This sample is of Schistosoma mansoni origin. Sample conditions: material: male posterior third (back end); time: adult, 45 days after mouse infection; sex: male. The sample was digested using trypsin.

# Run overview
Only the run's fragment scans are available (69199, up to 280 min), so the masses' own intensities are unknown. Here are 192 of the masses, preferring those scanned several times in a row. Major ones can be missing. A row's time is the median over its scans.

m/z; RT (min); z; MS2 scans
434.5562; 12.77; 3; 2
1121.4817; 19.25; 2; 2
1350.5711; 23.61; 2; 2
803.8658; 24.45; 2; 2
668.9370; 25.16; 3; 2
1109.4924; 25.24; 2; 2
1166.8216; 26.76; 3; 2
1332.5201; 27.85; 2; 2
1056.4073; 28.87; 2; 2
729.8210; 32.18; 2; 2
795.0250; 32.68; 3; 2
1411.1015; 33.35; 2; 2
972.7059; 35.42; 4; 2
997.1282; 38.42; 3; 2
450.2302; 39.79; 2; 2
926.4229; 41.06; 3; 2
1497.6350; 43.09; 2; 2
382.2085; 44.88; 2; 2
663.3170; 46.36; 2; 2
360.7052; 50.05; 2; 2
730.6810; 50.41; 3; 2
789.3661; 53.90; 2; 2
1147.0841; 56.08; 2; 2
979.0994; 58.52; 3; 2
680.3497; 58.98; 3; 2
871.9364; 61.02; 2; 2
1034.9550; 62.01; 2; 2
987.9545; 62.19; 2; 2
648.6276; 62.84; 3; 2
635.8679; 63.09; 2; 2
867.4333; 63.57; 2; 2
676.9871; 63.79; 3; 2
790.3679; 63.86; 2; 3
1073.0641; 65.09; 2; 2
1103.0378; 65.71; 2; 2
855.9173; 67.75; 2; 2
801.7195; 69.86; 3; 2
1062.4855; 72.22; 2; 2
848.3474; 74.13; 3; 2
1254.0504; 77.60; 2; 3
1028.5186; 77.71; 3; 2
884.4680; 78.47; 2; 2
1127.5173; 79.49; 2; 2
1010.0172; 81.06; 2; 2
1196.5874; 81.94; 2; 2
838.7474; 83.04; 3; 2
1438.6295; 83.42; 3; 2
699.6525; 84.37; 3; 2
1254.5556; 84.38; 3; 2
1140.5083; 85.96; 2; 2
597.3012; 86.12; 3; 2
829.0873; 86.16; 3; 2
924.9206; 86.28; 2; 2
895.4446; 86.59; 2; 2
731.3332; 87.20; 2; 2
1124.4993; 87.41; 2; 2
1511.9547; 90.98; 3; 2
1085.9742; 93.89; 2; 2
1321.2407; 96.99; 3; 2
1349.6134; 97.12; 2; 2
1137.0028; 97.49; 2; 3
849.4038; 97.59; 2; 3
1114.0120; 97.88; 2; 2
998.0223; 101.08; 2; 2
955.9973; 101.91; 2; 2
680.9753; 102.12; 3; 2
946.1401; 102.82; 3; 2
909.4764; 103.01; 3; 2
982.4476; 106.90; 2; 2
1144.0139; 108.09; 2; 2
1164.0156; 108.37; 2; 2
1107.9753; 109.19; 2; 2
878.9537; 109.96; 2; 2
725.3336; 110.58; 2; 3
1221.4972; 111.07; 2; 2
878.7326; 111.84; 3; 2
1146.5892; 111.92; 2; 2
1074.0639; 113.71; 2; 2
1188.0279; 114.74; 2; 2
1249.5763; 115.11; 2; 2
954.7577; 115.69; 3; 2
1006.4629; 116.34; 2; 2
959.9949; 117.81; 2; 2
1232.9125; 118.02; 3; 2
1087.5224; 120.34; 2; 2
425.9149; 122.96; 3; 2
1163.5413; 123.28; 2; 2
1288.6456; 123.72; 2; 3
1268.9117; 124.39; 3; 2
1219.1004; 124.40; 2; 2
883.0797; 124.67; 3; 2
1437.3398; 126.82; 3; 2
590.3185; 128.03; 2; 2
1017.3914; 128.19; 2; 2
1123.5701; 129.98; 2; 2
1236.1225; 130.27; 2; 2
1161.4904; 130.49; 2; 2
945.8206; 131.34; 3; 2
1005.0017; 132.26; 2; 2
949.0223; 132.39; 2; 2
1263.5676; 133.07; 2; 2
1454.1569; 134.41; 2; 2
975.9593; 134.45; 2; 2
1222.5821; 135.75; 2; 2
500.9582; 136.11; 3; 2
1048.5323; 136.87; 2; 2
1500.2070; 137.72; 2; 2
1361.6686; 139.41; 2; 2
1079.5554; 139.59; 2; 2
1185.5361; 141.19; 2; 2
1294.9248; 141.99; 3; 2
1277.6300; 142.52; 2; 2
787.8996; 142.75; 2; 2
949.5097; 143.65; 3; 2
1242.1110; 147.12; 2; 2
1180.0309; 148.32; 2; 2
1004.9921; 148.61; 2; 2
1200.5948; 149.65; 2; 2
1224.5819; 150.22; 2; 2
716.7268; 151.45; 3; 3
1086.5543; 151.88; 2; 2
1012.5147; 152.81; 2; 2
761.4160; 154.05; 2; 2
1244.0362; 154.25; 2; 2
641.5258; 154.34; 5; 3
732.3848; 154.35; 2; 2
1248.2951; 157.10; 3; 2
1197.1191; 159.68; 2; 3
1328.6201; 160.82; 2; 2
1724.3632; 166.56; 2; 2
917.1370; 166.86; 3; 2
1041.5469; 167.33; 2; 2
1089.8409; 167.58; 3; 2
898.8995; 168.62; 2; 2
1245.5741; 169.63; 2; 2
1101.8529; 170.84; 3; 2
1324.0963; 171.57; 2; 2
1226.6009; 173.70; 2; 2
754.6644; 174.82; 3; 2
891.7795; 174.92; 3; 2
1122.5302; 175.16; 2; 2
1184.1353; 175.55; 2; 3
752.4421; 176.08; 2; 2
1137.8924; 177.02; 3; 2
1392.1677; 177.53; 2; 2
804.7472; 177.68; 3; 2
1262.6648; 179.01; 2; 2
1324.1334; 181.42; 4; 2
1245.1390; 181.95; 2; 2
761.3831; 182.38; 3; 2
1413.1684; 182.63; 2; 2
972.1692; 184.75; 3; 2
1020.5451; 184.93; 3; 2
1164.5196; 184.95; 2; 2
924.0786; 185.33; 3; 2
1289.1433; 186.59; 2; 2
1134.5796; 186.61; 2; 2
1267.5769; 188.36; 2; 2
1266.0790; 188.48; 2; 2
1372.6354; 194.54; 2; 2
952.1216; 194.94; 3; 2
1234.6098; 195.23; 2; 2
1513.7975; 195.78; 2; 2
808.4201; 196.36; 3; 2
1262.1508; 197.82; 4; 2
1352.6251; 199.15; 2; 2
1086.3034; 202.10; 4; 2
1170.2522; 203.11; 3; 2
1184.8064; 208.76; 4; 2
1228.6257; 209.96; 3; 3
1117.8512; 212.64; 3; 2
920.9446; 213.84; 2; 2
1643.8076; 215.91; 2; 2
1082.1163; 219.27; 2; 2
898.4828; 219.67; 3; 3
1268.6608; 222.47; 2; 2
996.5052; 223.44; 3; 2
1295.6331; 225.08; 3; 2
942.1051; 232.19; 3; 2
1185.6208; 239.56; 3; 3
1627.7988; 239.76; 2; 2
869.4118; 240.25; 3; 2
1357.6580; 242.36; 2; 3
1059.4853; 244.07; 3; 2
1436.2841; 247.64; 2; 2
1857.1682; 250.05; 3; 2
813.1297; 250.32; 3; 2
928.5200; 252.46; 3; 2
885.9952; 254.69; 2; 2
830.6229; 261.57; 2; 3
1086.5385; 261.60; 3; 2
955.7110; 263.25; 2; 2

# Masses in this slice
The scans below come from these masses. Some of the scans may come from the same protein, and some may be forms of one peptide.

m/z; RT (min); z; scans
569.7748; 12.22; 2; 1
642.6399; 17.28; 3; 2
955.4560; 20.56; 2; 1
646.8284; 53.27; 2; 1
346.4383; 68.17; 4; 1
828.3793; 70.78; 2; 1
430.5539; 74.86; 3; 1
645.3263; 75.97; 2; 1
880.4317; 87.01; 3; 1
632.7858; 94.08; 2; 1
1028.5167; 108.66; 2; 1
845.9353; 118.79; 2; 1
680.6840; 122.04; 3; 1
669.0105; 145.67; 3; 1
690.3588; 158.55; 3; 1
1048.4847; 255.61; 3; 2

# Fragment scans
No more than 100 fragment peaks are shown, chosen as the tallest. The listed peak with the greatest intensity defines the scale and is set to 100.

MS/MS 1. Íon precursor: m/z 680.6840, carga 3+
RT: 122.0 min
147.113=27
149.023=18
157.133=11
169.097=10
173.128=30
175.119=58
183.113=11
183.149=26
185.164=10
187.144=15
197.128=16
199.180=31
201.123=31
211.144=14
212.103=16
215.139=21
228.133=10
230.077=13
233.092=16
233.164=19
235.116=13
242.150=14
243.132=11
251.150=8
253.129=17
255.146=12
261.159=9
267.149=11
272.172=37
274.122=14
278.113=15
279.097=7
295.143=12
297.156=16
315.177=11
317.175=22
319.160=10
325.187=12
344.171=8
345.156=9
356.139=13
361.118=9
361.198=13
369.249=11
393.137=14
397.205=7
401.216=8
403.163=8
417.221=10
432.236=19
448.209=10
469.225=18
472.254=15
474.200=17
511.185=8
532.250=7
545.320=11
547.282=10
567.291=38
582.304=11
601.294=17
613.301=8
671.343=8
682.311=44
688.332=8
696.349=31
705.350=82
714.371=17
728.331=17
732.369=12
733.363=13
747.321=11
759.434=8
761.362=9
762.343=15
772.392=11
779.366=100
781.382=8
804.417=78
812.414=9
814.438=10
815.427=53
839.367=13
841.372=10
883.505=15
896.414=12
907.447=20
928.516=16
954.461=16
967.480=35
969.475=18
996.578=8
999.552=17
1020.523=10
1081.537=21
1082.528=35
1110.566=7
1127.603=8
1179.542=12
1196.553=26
Suggested sequence: SMHLLNPNLQIPN(deam)GYATR
Estimated confidence: fairly confident
Protein: Uncharacterized protein (A0A3Q0KHR9)
Matched peaks: 175.119 y1, 567.291 y5, 682.311 y6, 779.366 y7, 356.139 b3, 469.225 b4, 235.116 b4 2+, 582.304 b5, 696.349 b6, 397.205 b7 2+, 907.447 b8, 1020.523 b9, 761.362 y7-H2O, 762.343 y7-NH3, 671.343 b12-NH3 2+, 325.187 int(LNP)

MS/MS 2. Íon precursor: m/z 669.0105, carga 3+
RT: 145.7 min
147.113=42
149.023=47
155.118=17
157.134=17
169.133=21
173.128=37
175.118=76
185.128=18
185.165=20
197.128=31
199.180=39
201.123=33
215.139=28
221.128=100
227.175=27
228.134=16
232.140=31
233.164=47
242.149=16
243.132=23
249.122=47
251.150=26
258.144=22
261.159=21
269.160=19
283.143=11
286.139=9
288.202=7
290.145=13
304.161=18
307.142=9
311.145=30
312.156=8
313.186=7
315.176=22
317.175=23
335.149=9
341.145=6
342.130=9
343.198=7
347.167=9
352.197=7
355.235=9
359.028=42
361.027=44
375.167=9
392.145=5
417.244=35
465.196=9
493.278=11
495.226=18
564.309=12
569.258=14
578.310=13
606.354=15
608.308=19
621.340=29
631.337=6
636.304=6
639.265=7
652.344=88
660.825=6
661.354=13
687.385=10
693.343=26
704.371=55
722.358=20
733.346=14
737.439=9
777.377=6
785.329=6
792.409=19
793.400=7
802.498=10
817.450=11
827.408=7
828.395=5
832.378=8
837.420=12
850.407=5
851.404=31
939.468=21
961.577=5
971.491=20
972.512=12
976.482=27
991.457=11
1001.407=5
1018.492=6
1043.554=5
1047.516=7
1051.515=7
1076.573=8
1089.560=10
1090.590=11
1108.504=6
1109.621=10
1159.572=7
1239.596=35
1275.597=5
Suggested sequence: KMDEYVATLHLPLFN(deam)GR
Estimated confidence: doubtful
Protein: Adenosylhomocysteinase (A0A3Q0KJH3), if the peptide is right
Matched peaks: 175.118 y1, 232.140 y2, 347.167 y3, 304.161 y5 2+, 704.371 y6, 817.450 y7, 375.167 b3, 1051.515 b9, 661.354 y12-NH3 2+

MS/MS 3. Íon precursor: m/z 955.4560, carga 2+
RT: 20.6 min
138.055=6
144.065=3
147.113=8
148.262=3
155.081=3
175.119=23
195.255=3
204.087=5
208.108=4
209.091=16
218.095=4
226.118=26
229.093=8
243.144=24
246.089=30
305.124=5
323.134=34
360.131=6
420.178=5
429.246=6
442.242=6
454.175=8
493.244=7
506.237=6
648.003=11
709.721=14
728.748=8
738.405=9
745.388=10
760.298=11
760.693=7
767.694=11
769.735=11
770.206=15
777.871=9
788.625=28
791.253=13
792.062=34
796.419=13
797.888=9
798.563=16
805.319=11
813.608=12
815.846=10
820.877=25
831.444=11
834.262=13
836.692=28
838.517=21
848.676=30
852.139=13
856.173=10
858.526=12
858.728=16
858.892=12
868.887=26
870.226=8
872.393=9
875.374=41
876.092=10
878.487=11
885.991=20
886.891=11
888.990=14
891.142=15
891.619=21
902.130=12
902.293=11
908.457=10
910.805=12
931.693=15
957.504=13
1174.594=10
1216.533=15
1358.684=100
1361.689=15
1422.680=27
Suggested sequence: MNNKPSTTLNSQTM(ox)AQK
Estimated confidence: fairly confident
Protein: Uncharacterized protein (A0A3Q0KHR9)
Matched peaks: 147.113 y1, 493.244 y4, 1422.680 y13, 246.089 b2, 360.131 b3, 429.246 y4-CH4SO, 1174.594 y11-CH4SO, 1358.684 y13-CH4SO, 218.095 a2

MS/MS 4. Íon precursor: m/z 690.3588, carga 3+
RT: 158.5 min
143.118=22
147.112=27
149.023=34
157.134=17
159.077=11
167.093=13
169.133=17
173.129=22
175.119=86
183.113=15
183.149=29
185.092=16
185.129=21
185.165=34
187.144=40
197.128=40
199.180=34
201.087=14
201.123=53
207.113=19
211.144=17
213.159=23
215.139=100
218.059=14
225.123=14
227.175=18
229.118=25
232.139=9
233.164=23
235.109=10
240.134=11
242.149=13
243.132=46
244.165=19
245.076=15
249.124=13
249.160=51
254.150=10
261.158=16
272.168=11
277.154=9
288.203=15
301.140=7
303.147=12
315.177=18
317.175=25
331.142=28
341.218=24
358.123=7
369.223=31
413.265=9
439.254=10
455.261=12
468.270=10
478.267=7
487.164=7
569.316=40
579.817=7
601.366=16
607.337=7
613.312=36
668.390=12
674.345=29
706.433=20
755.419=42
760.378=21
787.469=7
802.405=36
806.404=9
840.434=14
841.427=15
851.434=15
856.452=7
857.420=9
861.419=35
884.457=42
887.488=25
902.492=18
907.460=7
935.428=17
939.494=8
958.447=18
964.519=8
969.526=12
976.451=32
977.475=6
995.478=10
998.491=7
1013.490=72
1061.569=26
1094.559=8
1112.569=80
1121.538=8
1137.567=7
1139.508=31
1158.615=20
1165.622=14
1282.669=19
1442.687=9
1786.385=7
Suggested sequence: ELLTGIC(cam)GIVEESVTGVHR
Estimated confidence: confident
Protein: Adenosylhomocysteinase (A0A3Q0KJH3)
Matched peaks: 175.119 y1, 468.270 y4, 569.316 y5, 668.390 y6, 755.419 y7, 884.457 y8, 1013.490 y9, 1112.569 y10, 1282.669 y12, 1442.687 y13, 857.420 y16 2+, 243.132 b2, 995.478 y9-H2O, 1094.559 y10-H2O, 225.123 b2-H2O, 439.254 b4-H2O, 939.494 b9-H2O, 215.139 a2, 331.142 int(GIC(cam))
Probable second peptide in the scan: ELYDTFSFFGR, charge 2, m/z 691.32; its peaks: 232.139 y2, 613.312 y5, 760.378 y6, 861.419 y7, 976.451 y8, 1139.508 y9

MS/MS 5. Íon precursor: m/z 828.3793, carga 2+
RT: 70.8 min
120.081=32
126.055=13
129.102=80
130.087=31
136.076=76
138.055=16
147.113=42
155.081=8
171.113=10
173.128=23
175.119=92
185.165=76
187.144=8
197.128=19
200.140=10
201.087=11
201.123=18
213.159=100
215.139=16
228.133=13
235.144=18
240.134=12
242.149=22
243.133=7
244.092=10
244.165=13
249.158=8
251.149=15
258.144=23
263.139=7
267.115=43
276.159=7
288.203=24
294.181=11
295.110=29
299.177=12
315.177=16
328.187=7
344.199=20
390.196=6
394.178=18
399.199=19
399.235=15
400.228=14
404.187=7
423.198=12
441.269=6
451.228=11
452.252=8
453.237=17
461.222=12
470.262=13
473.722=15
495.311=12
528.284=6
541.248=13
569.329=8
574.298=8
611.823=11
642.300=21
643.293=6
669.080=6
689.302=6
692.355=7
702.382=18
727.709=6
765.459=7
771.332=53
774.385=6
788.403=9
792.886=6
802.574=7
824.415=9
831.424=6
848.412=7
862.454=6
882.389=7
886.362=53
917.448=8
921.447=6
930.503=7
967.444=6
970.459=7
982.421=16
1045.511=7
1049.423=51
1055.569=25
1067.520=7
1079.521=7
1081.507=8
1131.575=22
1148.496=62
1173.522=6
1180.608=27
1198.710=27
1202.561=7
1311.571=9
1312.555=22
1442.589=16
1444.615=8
Suggested sequence: IVMYVYDETHNDR picked at isotope +1
Estimated confidence: confident
Protein: Glycerol-3-phosphate dehydrogenase [NAD(+)] (A0A3Q0KSF8)
Matched peaks: 175.119 y1, 404.187 y3, 541.248 y4, 642.300 y5, 771.332 y6, 886.362 y7, 1049.423 y8, 1148.496 y9, 1311.571 y10, 1442.589 y11, 213.159 b2, 344.199 b3, 185.165 a2, 394.178 int(VMY), 136.076 immonium Y

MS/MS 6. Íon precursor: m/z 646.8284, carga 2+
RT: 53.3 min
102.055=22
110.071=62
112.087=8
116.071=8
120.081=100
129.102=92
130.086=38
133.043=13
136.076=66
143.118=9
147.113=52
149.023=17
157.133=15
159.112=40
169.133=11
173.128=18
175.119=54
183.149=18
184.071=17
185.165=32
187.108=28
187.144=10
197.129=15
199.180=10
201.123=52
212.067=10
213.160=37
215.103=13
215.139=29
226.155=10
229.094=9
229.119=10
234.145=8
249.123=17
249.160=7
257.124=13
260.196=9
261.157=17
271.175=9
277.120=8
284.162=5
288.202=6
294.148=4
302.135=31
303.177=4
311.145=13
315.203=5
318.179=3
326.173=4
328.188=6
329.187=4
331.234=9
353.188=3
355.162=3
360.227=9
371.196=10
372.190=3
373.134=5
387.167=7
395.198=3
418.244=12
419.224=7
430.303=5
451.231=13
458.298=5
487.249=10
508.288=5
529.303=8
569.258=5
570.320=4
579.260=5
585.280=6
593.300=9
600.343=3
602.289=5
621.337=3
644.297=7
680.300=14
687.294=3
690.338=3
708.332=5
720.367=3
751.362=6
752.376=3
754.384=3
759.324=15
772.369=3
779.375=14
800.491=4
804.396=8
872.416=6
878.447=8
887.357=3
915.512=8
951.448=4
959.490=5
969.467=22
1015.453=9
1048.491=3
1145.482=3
Suggested sequence: SVDIVVTC(cam)TGNK
Estimated confidence: confident
Protein: Adenosylhomocysteinase (A0A3Q0KJH3)
Matched peaks: 147.113 y1, 261.157 y2, 318.179 y3, 419.224 y4, 579.260 y5, 680.300 y6, 779.375 y7, 878.447 y8, 187.108 b2, 302.135 b3, 129.102 y1-H2O, 130.086 y1-NH3, 159.112 a2, 133.043 immonium C(cam)

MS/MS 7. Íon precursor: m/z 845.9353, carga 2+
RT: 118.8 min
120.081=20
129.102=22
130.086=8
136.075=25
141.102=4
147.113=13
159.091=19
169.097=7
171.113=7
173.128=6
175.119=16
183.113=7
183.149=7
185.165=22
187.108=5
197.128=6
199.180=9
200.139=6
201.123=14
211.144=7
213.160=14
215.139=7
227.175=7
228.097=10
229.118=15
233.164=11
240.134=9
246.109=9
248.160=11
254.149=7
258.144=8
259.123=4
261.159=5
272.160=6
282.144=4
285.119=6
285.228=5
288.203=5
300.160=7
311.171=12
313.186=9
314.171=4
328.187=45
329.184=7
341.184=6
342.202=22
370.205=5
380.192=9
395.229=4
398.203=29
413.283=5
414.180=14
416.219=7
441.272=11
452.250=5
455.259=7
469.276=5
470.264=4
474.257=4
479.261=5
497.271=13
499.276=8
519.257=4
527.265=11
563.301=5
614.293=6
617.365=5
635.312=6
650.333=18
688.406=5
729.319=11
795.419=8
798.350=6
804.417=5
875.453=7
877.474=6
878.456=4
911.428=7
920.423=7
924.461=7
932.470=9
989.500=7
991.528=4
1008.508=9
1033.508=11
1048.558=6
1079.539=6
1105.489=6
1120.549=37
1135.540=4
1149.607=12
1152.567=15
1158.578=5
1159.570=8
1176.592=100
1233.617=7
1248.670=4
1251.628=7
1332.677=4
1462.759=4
Suggested sequence: SGTLGVPAMNISDSITK
Estimated confidence: confident
Protein: Adenosylhomocysteinase (A0A3Q0KJH3)
Matched peaks: 147.113 y1, 248.160 y2, 563.301 y5, 650.333 y6, 877.474 y8, 1008.508 y9, 1079.539 y10, 1176.592 y11, 1332.677 y13, 246.109 b3, 416.219 b5, 129.102 y1-H2O, 130.086 y1-NH3, 1158.578 y11-H2O, 1159.570 y11-NH3, 228.097 b3-H2O, 341.184 b4-H2O, 398.203 b5-H2O, 497.271 b6-H2O, 911.428 b10-NH3, 254.149 int(GVP), 272.160 int(GTL), 414.180 int(PAMN), 527.265 int(PAMNI), 614.293 int(PAMNIS)
Probable second peptide in the scan: GLSAIVTGGSSGLGLATTK, charge 2, m/z 845.47; its peaks: 171.113 b2, 258.144 b3, 329.184 b4, 1048.558 y12, 1149.607 y13, 1248.670 y14

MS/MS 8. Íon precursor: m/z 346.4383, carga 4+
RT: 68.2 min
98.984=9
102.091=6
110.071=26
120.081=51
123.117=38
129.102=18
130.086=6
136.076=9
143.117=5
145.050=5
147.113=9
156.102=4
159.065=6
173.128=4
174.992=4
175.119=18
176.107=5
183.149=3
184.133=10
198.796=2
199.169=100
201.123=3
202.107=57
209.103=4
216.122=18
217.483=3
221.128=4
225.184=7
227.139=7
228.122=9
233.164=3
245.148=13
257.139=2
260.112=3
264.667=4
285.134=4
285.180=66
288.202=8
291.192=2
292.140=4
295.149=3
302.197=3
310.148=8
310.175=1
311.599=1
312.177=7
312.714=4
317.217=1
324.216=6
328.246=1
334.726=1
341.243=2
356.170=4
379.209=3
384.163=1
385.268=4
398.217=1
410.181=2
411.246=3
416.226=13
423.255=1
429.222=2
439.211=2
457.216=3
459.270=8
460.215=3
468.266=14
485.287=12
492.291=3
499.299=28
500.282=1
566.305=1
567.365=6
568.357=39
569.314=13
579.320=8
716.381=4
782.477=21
Suggested sequence: TAHFPLFTGVHR
Estimated confidence: confident
Protein: Glycerol-3-phosphate dehydrogenase [NAD(+)] (A0A3Q0KSF8)
Matched peaks: 175.119 y1, 312.177 y2, 411.246 y3, 468.266 y4, 569.314 y5, 716.381 y6, 310.148 b3, 457.216 b4, 295.149 y2-NH3, 292.140 b3-H2O, 439.211 b4-H2O, 429.222 a4, 110.071 immonium H, 120.081 immonium F

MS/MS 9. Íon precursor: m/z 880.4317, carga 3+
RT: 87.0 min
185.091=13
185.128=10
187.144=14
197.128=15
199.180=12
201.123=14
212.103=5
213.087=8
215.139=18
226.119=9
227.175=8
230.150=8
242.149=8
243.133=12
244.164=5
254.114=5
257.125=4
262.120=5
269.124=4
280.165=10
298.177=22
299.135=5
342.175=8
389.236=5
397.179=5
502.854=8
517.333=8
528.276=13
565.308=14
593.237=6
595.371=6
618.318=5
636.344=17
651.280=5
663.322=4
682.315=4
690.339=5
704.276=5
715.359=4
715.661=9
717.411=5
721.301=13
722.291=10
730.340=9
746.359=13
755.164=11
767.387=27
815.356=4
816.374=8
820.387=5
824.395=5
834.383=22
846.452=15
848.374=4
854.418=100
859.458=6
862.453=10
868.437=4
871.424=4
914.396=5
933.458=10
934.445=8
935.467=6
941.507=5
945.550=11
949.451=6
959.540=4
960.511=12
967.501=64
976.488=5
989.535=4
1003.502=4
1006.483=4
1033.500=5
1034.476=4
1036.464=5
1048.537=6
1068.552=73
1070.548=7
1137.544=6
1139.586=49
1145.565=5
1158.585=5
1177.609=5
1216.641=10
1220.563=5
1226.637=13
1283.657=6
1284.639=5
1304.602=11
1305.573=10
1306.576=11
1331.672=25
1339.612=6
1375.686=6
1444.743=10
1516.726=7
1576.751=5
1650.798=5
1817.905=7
Suggested sequence: QPSSHPVIIMEYMAFGDLATYLR
Estimated confidence: tentative
Also possible: TKPSSAGKPLM(ox)GYEEIVIQEDDSK picked at isotope +1 - doubtful
Protein: receptor protein-tyrosine kinase (A0A5K4FC22), if the peptide is right
Matched peaks, assuming the first: 528.276 y9 2+, 1003.502 y17 2+, 226.119 b2, 269.124 b5 2+, 846.452 b8, 959.540 b9, 715.359 b7-H2O, 941.507 b9-H2O

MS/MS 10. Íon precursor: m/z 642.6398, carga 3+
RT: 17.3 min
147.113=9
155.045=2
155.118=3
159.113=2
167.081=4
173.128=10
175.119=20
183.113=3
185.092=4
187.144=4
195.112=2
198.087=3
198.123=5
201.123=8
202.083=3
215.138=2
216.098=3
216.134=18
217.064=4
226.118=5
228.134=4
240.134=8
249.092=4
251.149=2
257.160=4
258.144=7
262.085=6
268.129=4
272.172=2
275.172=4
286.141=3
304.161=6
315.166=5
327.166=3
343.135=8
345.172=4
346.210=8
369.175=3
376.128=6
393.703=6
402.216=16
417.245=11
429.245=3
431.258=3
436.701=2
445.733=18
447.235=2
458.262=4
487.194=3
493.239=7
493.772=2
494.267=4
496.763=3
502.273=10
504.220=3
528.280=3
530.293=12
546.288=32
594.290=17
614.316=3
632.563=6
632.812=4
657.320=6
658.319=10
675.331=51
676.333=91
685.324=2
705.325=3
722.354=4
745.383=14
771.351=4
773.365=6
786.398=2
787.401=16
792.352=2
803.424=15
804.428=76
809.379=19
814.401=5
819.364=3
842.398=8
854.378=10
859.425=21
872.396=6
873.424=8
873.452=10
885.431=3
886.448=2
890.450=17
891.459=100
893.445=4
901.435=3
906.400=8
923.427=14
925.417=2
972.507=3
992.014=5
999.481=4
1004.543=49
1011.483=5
Compared with scan 3, this peptide measures about 16.00 Da heavier. The peaks in common include that scan's y1 and y4. Moved by the same mass: scan 3's b2 to 262.085, b3 to 376.128.
Suggested sequence: M(ox)NNKPSTTLNSQTM(ox)AQK
Estimated confidence: fairly confident
Protein: Uncharacterized protein (A0A3Q0KHR9)
Matched peaks: 147.113 y1, 275.172 y2, 346.210 y3, 493.239 y4, 594.290 y5, 722.354 y6, 809.379 y7, 923.427 y8, 262.085 b2, 376.128 b3, 504.220 b4, 257.160 y2-H2O, 258.144 y2-NH3, 429.245 y4-CH4SO, 530.293 y5-CH4SO, 705.325 y6-NH3, 745.383 y7-CH4SO, 792.352 y7-NH3, 859.425 y8-CH4SO, 906.400 y8-NH3, 972.507 y9-CH4SO, 198.087 b2-CH4SO, 487.194 b4-NH3, 771.351 b7-H2O, 872.396 b8-H2O, 436.701 b8-H2O 2+

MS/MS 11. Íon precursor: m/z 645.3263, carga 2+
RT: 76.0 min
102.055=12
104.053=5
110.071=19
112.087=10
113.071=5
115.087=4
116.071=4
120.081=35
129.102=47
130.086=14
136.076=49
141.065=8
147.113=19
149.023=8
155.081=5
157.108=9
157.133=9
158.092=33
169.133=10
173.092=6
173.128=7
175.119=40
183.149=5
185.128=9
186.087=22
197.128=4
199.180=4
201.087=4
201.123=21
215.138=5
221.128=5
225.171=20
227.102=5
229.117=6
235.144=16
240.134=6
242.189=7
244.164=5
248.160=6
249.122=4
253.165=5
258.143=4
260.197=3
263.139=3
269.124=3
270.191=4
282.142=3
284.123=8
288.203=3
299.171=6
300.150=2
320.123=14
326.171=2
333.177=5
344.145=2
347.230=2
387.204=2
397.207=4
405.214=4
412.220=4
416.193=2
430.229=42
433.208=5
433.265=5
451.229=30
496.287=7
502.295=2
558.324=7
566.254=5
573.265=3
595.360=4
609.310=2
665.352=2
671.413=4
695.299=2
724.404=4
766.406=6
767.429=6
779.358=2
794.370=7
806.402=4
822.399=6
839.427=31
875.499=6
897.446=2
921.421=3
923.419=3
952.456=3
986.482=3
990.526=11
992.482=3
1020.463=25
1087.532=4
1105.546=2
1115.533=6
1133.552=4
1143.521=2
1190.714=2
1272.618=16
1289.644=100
Suggested sequence: RLPEVEDFER
Estimated confidence: confident
Protein: Uncharacterized protein (A0A3Q0KHR9)
Matched peaks: 175.119 y1, 451.229 y3, 566.254 y4, 695.299 y5, 794.370 y6, 923.419 y7, 1020.463 y8, 1133.552 y9, 270.191 b2, 496.287 b4, 595.360 b5, 724.404 b6, 839.427 b7, 986.482 b8, 1115.533 b9, 157.108 y1-H2O, 158.092 y1-NH3, 253.165 b2-NH3, 822.399 b7-NH3, 1289.644 precursor, 326.171 int(PEV), 344.145 int(VED), 102.055 immonium E, 112.087 immonium R-NH3, 120.081 immonium F

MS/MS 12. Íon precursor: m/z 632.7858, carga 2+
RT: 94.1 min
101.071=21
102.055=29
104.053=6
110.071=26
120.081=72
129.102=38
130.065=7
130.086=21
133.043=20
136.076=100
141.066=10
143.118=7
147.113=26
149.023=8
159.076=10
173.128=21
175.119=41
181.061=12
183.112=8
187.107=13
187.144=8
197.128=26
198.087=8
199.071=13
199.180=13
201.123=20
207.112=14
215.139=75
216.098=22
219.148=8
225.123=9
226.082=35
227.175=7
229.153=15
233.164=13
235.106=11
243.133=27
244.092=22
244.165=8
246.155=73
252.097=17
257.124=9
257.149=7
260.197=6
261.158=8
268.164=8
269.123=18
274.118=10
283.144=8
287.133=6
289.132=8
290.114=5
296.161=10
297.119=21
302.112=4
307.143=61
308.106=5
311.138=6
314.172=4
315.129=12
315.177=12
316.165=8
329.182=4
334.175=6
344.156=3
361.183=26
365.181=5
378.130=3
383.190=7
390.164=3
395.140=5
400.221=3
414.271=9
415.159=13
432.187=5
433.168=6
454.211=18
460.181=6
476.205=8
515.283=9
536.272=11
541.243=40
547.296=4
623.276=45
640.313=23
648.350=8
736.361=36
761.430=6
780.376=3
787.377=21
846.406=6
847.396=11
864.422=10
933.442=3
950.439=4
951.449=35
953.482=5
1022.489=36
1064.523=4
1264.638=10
Suggested sequence: ENAYFVSFC(cam)K
Estimated confidence: confident
Protein: Glycerol-3-phosphate dehydrogenase [NAD(+)] (A0A3Q0KSF8)
Matched peaks: 147.113 y1, 307.143 y2, 454.211 y3, 541.243 y4, 640.313 y5, 787.377 y6, 950.439 y7, 244.092 b2, 315.129 b3, 129.102 y1-H2O, 130.086 y1-NH3, 289.132 y2-H2O, 290.114 y2-NH3, 226.082 b2-H2O, 297.119 b3-H2O, 460.181 b4-H2O, 102.055 a1, 216.098 a2, 287.133 a3, 316.165 int(FVS-H2O), 334.175 int(FVS), 395.140 int(SFC(cam)), 120.081 immonium F, 133.043 immonium C(cam), 136.076 immonium Y
Probable second peptide in the scan: ELASQIFDDAR, charge 2, m/z 632.81; its peaks: 175.119 y1, 243.133 b2, 246.155 y2, 314.172 b3, 361.183 y3, 476.205 y4, 623.276 y5, 736.361 y6, 864.422 y7, 951.449 y8, 1022.489 y9

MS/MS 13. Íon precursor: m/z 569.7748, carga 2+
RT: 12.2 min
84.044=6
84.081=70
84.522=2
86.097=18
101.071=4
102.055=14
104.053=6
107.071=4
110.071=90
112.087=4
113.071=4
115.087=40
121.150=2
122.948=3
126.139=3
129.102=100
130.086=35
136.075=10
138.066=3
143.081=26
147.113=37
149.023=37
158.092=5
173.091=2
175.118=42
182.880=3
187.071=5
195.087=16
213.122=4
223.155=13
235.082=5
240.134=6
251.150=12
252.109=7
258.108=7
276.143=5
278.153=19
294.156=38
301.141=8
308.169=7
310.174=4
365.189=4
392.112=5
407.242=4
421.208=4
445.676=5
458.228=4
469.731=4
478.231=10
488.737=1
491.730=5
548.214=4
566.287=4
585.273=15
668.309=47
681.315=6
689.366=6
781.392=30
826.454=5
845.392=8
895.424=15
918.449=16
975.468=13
Suggested sequence: no confident match

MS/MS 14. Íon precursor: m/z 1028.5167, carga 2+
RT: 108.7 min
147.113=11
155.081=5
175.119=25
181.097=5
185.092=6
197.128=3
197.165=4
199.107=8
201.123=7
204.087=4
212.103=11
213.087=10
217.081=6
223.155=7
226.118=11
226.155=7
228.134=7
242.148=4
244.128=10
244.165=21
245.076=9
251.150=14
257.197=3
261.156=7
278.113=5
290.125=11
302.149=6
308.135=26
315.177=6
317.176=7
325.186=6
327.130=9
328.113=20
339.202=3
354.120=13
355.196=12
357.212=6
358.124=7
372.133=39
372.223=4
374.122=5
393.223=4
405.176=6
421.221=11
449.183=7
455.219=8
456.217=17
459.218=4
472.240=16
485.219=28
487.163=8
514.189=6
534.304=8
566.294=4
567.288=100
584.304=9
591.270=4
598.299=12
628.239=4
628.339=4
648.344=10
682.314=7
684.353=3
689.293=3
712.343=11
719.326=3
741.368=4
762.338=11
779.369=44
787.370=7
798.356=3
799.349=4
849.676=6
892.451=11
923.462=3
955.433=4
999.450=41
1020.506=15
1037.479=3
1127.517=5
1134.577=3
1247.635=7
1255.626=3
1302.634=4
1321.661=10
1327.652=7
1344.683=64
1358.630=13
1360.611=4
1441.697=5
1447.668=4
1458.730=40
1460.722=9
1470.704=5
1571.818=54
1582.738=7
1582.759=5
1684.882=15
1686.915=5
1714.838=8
Relative to scan 1, the neutral mass is about 15.99 Da heavier. Recurring here: scan 1's y1, y5, y6 and y7. Moved by the same mass: scan 1's b3 to 372.133, b4 to 485.219, b5 to 598.299, b6 to 712.343.
Suggested sequence: SM(ox)HLLNPNLQIPN(deam)GYATR
Estimated confidence: fairly confident
Protein: Uncharacterized protein (A0A3Q0KHR9)
Matched peaks: 175.119 y1, 567.288 y5, 682.314 y6, 779.369 y7, 892.451 y8, 1020.506 y9, 1247.635 y11, 1344.683 y12, 1458.730 y13, 1571.818 y14, 372.133 b3, 485.219 b4, 598.299 b5, 712.343 b6, 762.338 y7-NH3, 1327.652 y12-NH3, 1441.697 y13-NH3, 308.135 b3-CH4SO, 354.120 b3-H2O, 421.221 b4-CH4SO, 534.304 b5-CH4SO, 648.344 b6-CH4SO, 684.353 a6, 185.092 int(PN(deam)-CO), 212.103 int(NP), 213.087 int(PN(deam)), 223.155 int(HL-CO), 228.134 int(LN), 242.148 int(LQ), 251.150 int(HL), 325.186 int(LNP), 339.202 int(QIP)

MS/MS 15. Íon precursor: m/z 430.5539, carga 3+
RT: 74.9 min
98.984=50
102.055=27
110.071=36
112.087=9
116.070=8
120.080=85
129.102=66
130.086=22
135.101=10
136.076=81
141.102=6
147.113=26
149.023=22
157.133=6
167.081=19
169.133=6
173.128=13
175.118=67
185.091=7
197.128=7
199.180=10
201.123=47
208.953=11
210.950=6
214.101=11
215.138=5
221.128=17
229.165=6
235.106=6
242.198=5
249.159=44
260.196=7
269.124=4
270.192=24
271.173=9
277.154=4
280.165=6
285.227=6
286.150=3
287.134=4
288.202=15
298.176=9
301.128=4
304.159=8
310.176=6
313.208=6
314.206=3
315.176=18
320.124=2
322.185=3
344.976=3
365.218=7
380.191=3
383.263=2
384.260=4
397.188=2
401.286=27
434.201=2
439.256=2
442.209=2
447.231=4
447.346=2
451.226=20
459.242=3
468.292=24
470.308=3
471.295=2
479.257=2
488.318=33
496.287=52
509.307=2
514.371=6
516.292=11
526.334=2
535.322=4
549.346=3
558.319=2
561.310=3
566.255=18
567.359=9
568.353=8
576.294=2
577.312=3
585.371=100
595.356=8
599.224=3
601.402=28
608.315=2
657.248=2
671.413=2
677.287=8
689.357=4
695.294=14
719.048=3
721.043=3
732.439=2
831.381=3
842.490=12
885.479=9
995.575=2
The same neutral mass as scan 11, in a different charge state. The peaks in common include scan 11's b2, b4, b5, y1, y3, y4 and y5.
Suggested sequence: RLPEVEDFER
Estimated confidence: confident
Protein: Uncharacterized protein (A0A3Q0KHR9)
Matched peaks: 175.118 y1, 304.159 y2, 451.226 y3, 566.255 y4, 695.294 y5, 270.192 b2, 496.287 b4, 595.356 b5, 286.150 y2-H2O, 287.134 y2-NH3, 434.201 y3-NH3, 677.287 y5-H2O, 479.257 b4-NH3, 242.198 a2, 468.292 a4, 567.359 a5, 439.256 int(LPEV), 102.055 immonium E, 112.087 immonium R-NH3, 120.080 immonium F

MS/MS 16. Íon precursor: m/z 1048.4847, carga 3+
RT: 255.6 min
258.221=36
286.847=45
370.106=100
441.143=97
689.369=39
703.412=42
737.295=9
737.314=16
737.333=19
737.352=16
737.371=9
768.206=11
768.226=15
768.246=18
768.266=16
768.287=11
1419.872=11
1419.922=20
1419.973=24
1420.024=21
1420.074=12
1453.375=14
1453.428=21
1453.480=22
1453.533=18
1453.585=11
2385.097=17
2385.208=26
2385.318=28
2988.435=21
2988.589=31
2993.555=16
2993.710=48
Suggested sequence: no reliable match

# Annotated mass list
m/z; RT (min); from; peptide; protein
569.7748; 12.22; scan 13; unknown; -
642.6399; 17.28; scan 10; M(ox)NNKPSTTLNSQTM(ox)AQK; Uncharacterized protein (A0A3Q0KHR9)
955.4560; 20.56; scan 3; MNNKPSTTLNSQTM(ox)AQK; Uncharacterized protein (A0A3Q0KHR9)
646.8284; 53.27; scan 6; SVDIVVTC(cam)TGNK; Adenosylhomocysteinase (A0A3Q0KJH3)
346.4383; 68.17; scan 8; TAHFPLFTGVHR; Glycerol-3-phosphate dehydrogenase [NAD(+)] (A0A3Q0KSF8)
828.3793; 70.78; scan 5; IVMYVYDETHNDR picked at isotope +1; Glycerol-3-phosphate dehydrogenase [NAD(+)] (A0A3Q0KSF8)
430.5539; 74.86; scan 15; RLPEVEDFER; Uncharacterized protein (A0A3Q0KHR9)
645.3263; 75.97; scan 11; RLPEVEDFER; Uncharacterized protein (A0A3Q0KHR9)
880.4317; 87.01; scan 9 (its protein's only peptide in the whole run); QPSSHPVIIMEYMAFGDLATYLR (uncertain); receptor protein-tyrosine kinase (A0A5K4FC22), if the peptide is right (rests on one peptide)
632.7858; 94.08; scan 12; ENAYFVSFC(cam)K; Glycerol-3-phosphate dehydrogenase [NAD(+)] (A0A3Q0KSF8)
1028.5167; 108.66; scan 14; SM(ox)HLLNPNLQIPN(deam)GYATR; Uncharacterized protein (A0A3Q0KHR9)
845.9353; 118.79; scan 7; SGTLGVPAMNISDSITK; Adenosylhomocysteinase (A0A3Q0KJH3)
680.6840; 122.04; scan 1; SMHLLNPNLQIPN(deam)GYATR; Uncharacterized protein (A0A3Q0KHR9)
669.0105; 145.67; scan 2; KMDEYVATLHLPLFN(deam)GR (only a guess); Adenosylhomocysteinase (A0A3Q0KJH3), if the peptide is right
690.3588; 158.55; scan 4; ELLTGIC(cam)GIVEESVTGVHR; Adenosylhomocysteinase (A0A3Q0KJH3)
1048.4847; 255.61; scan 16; unknown; -

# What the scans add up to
- Scans 1, 3, 10, 11, 14 and 15: 3 peptides of Uncharacterized protein (A0A3Q0KHR9). These scans cover residues 7-16 and 31-65 of its 180 residues.
- Scans 4, 6 and 7: 3 peptides of Adenosylhomocysteinase (A0A3Q0KJH3). These scans cover residues 290-308, 315-331 and 413-424 of its 577 residues. Scan 2 may belong here too.
- Scans 5, 8 and 12: 3 peptides of Glycerol-3-phosphate dehydrogenase [NAD(+)] (A0A3Q0KSF8). These scans cover residues 34-46, 109-118 and 331-342 of its 364 residues.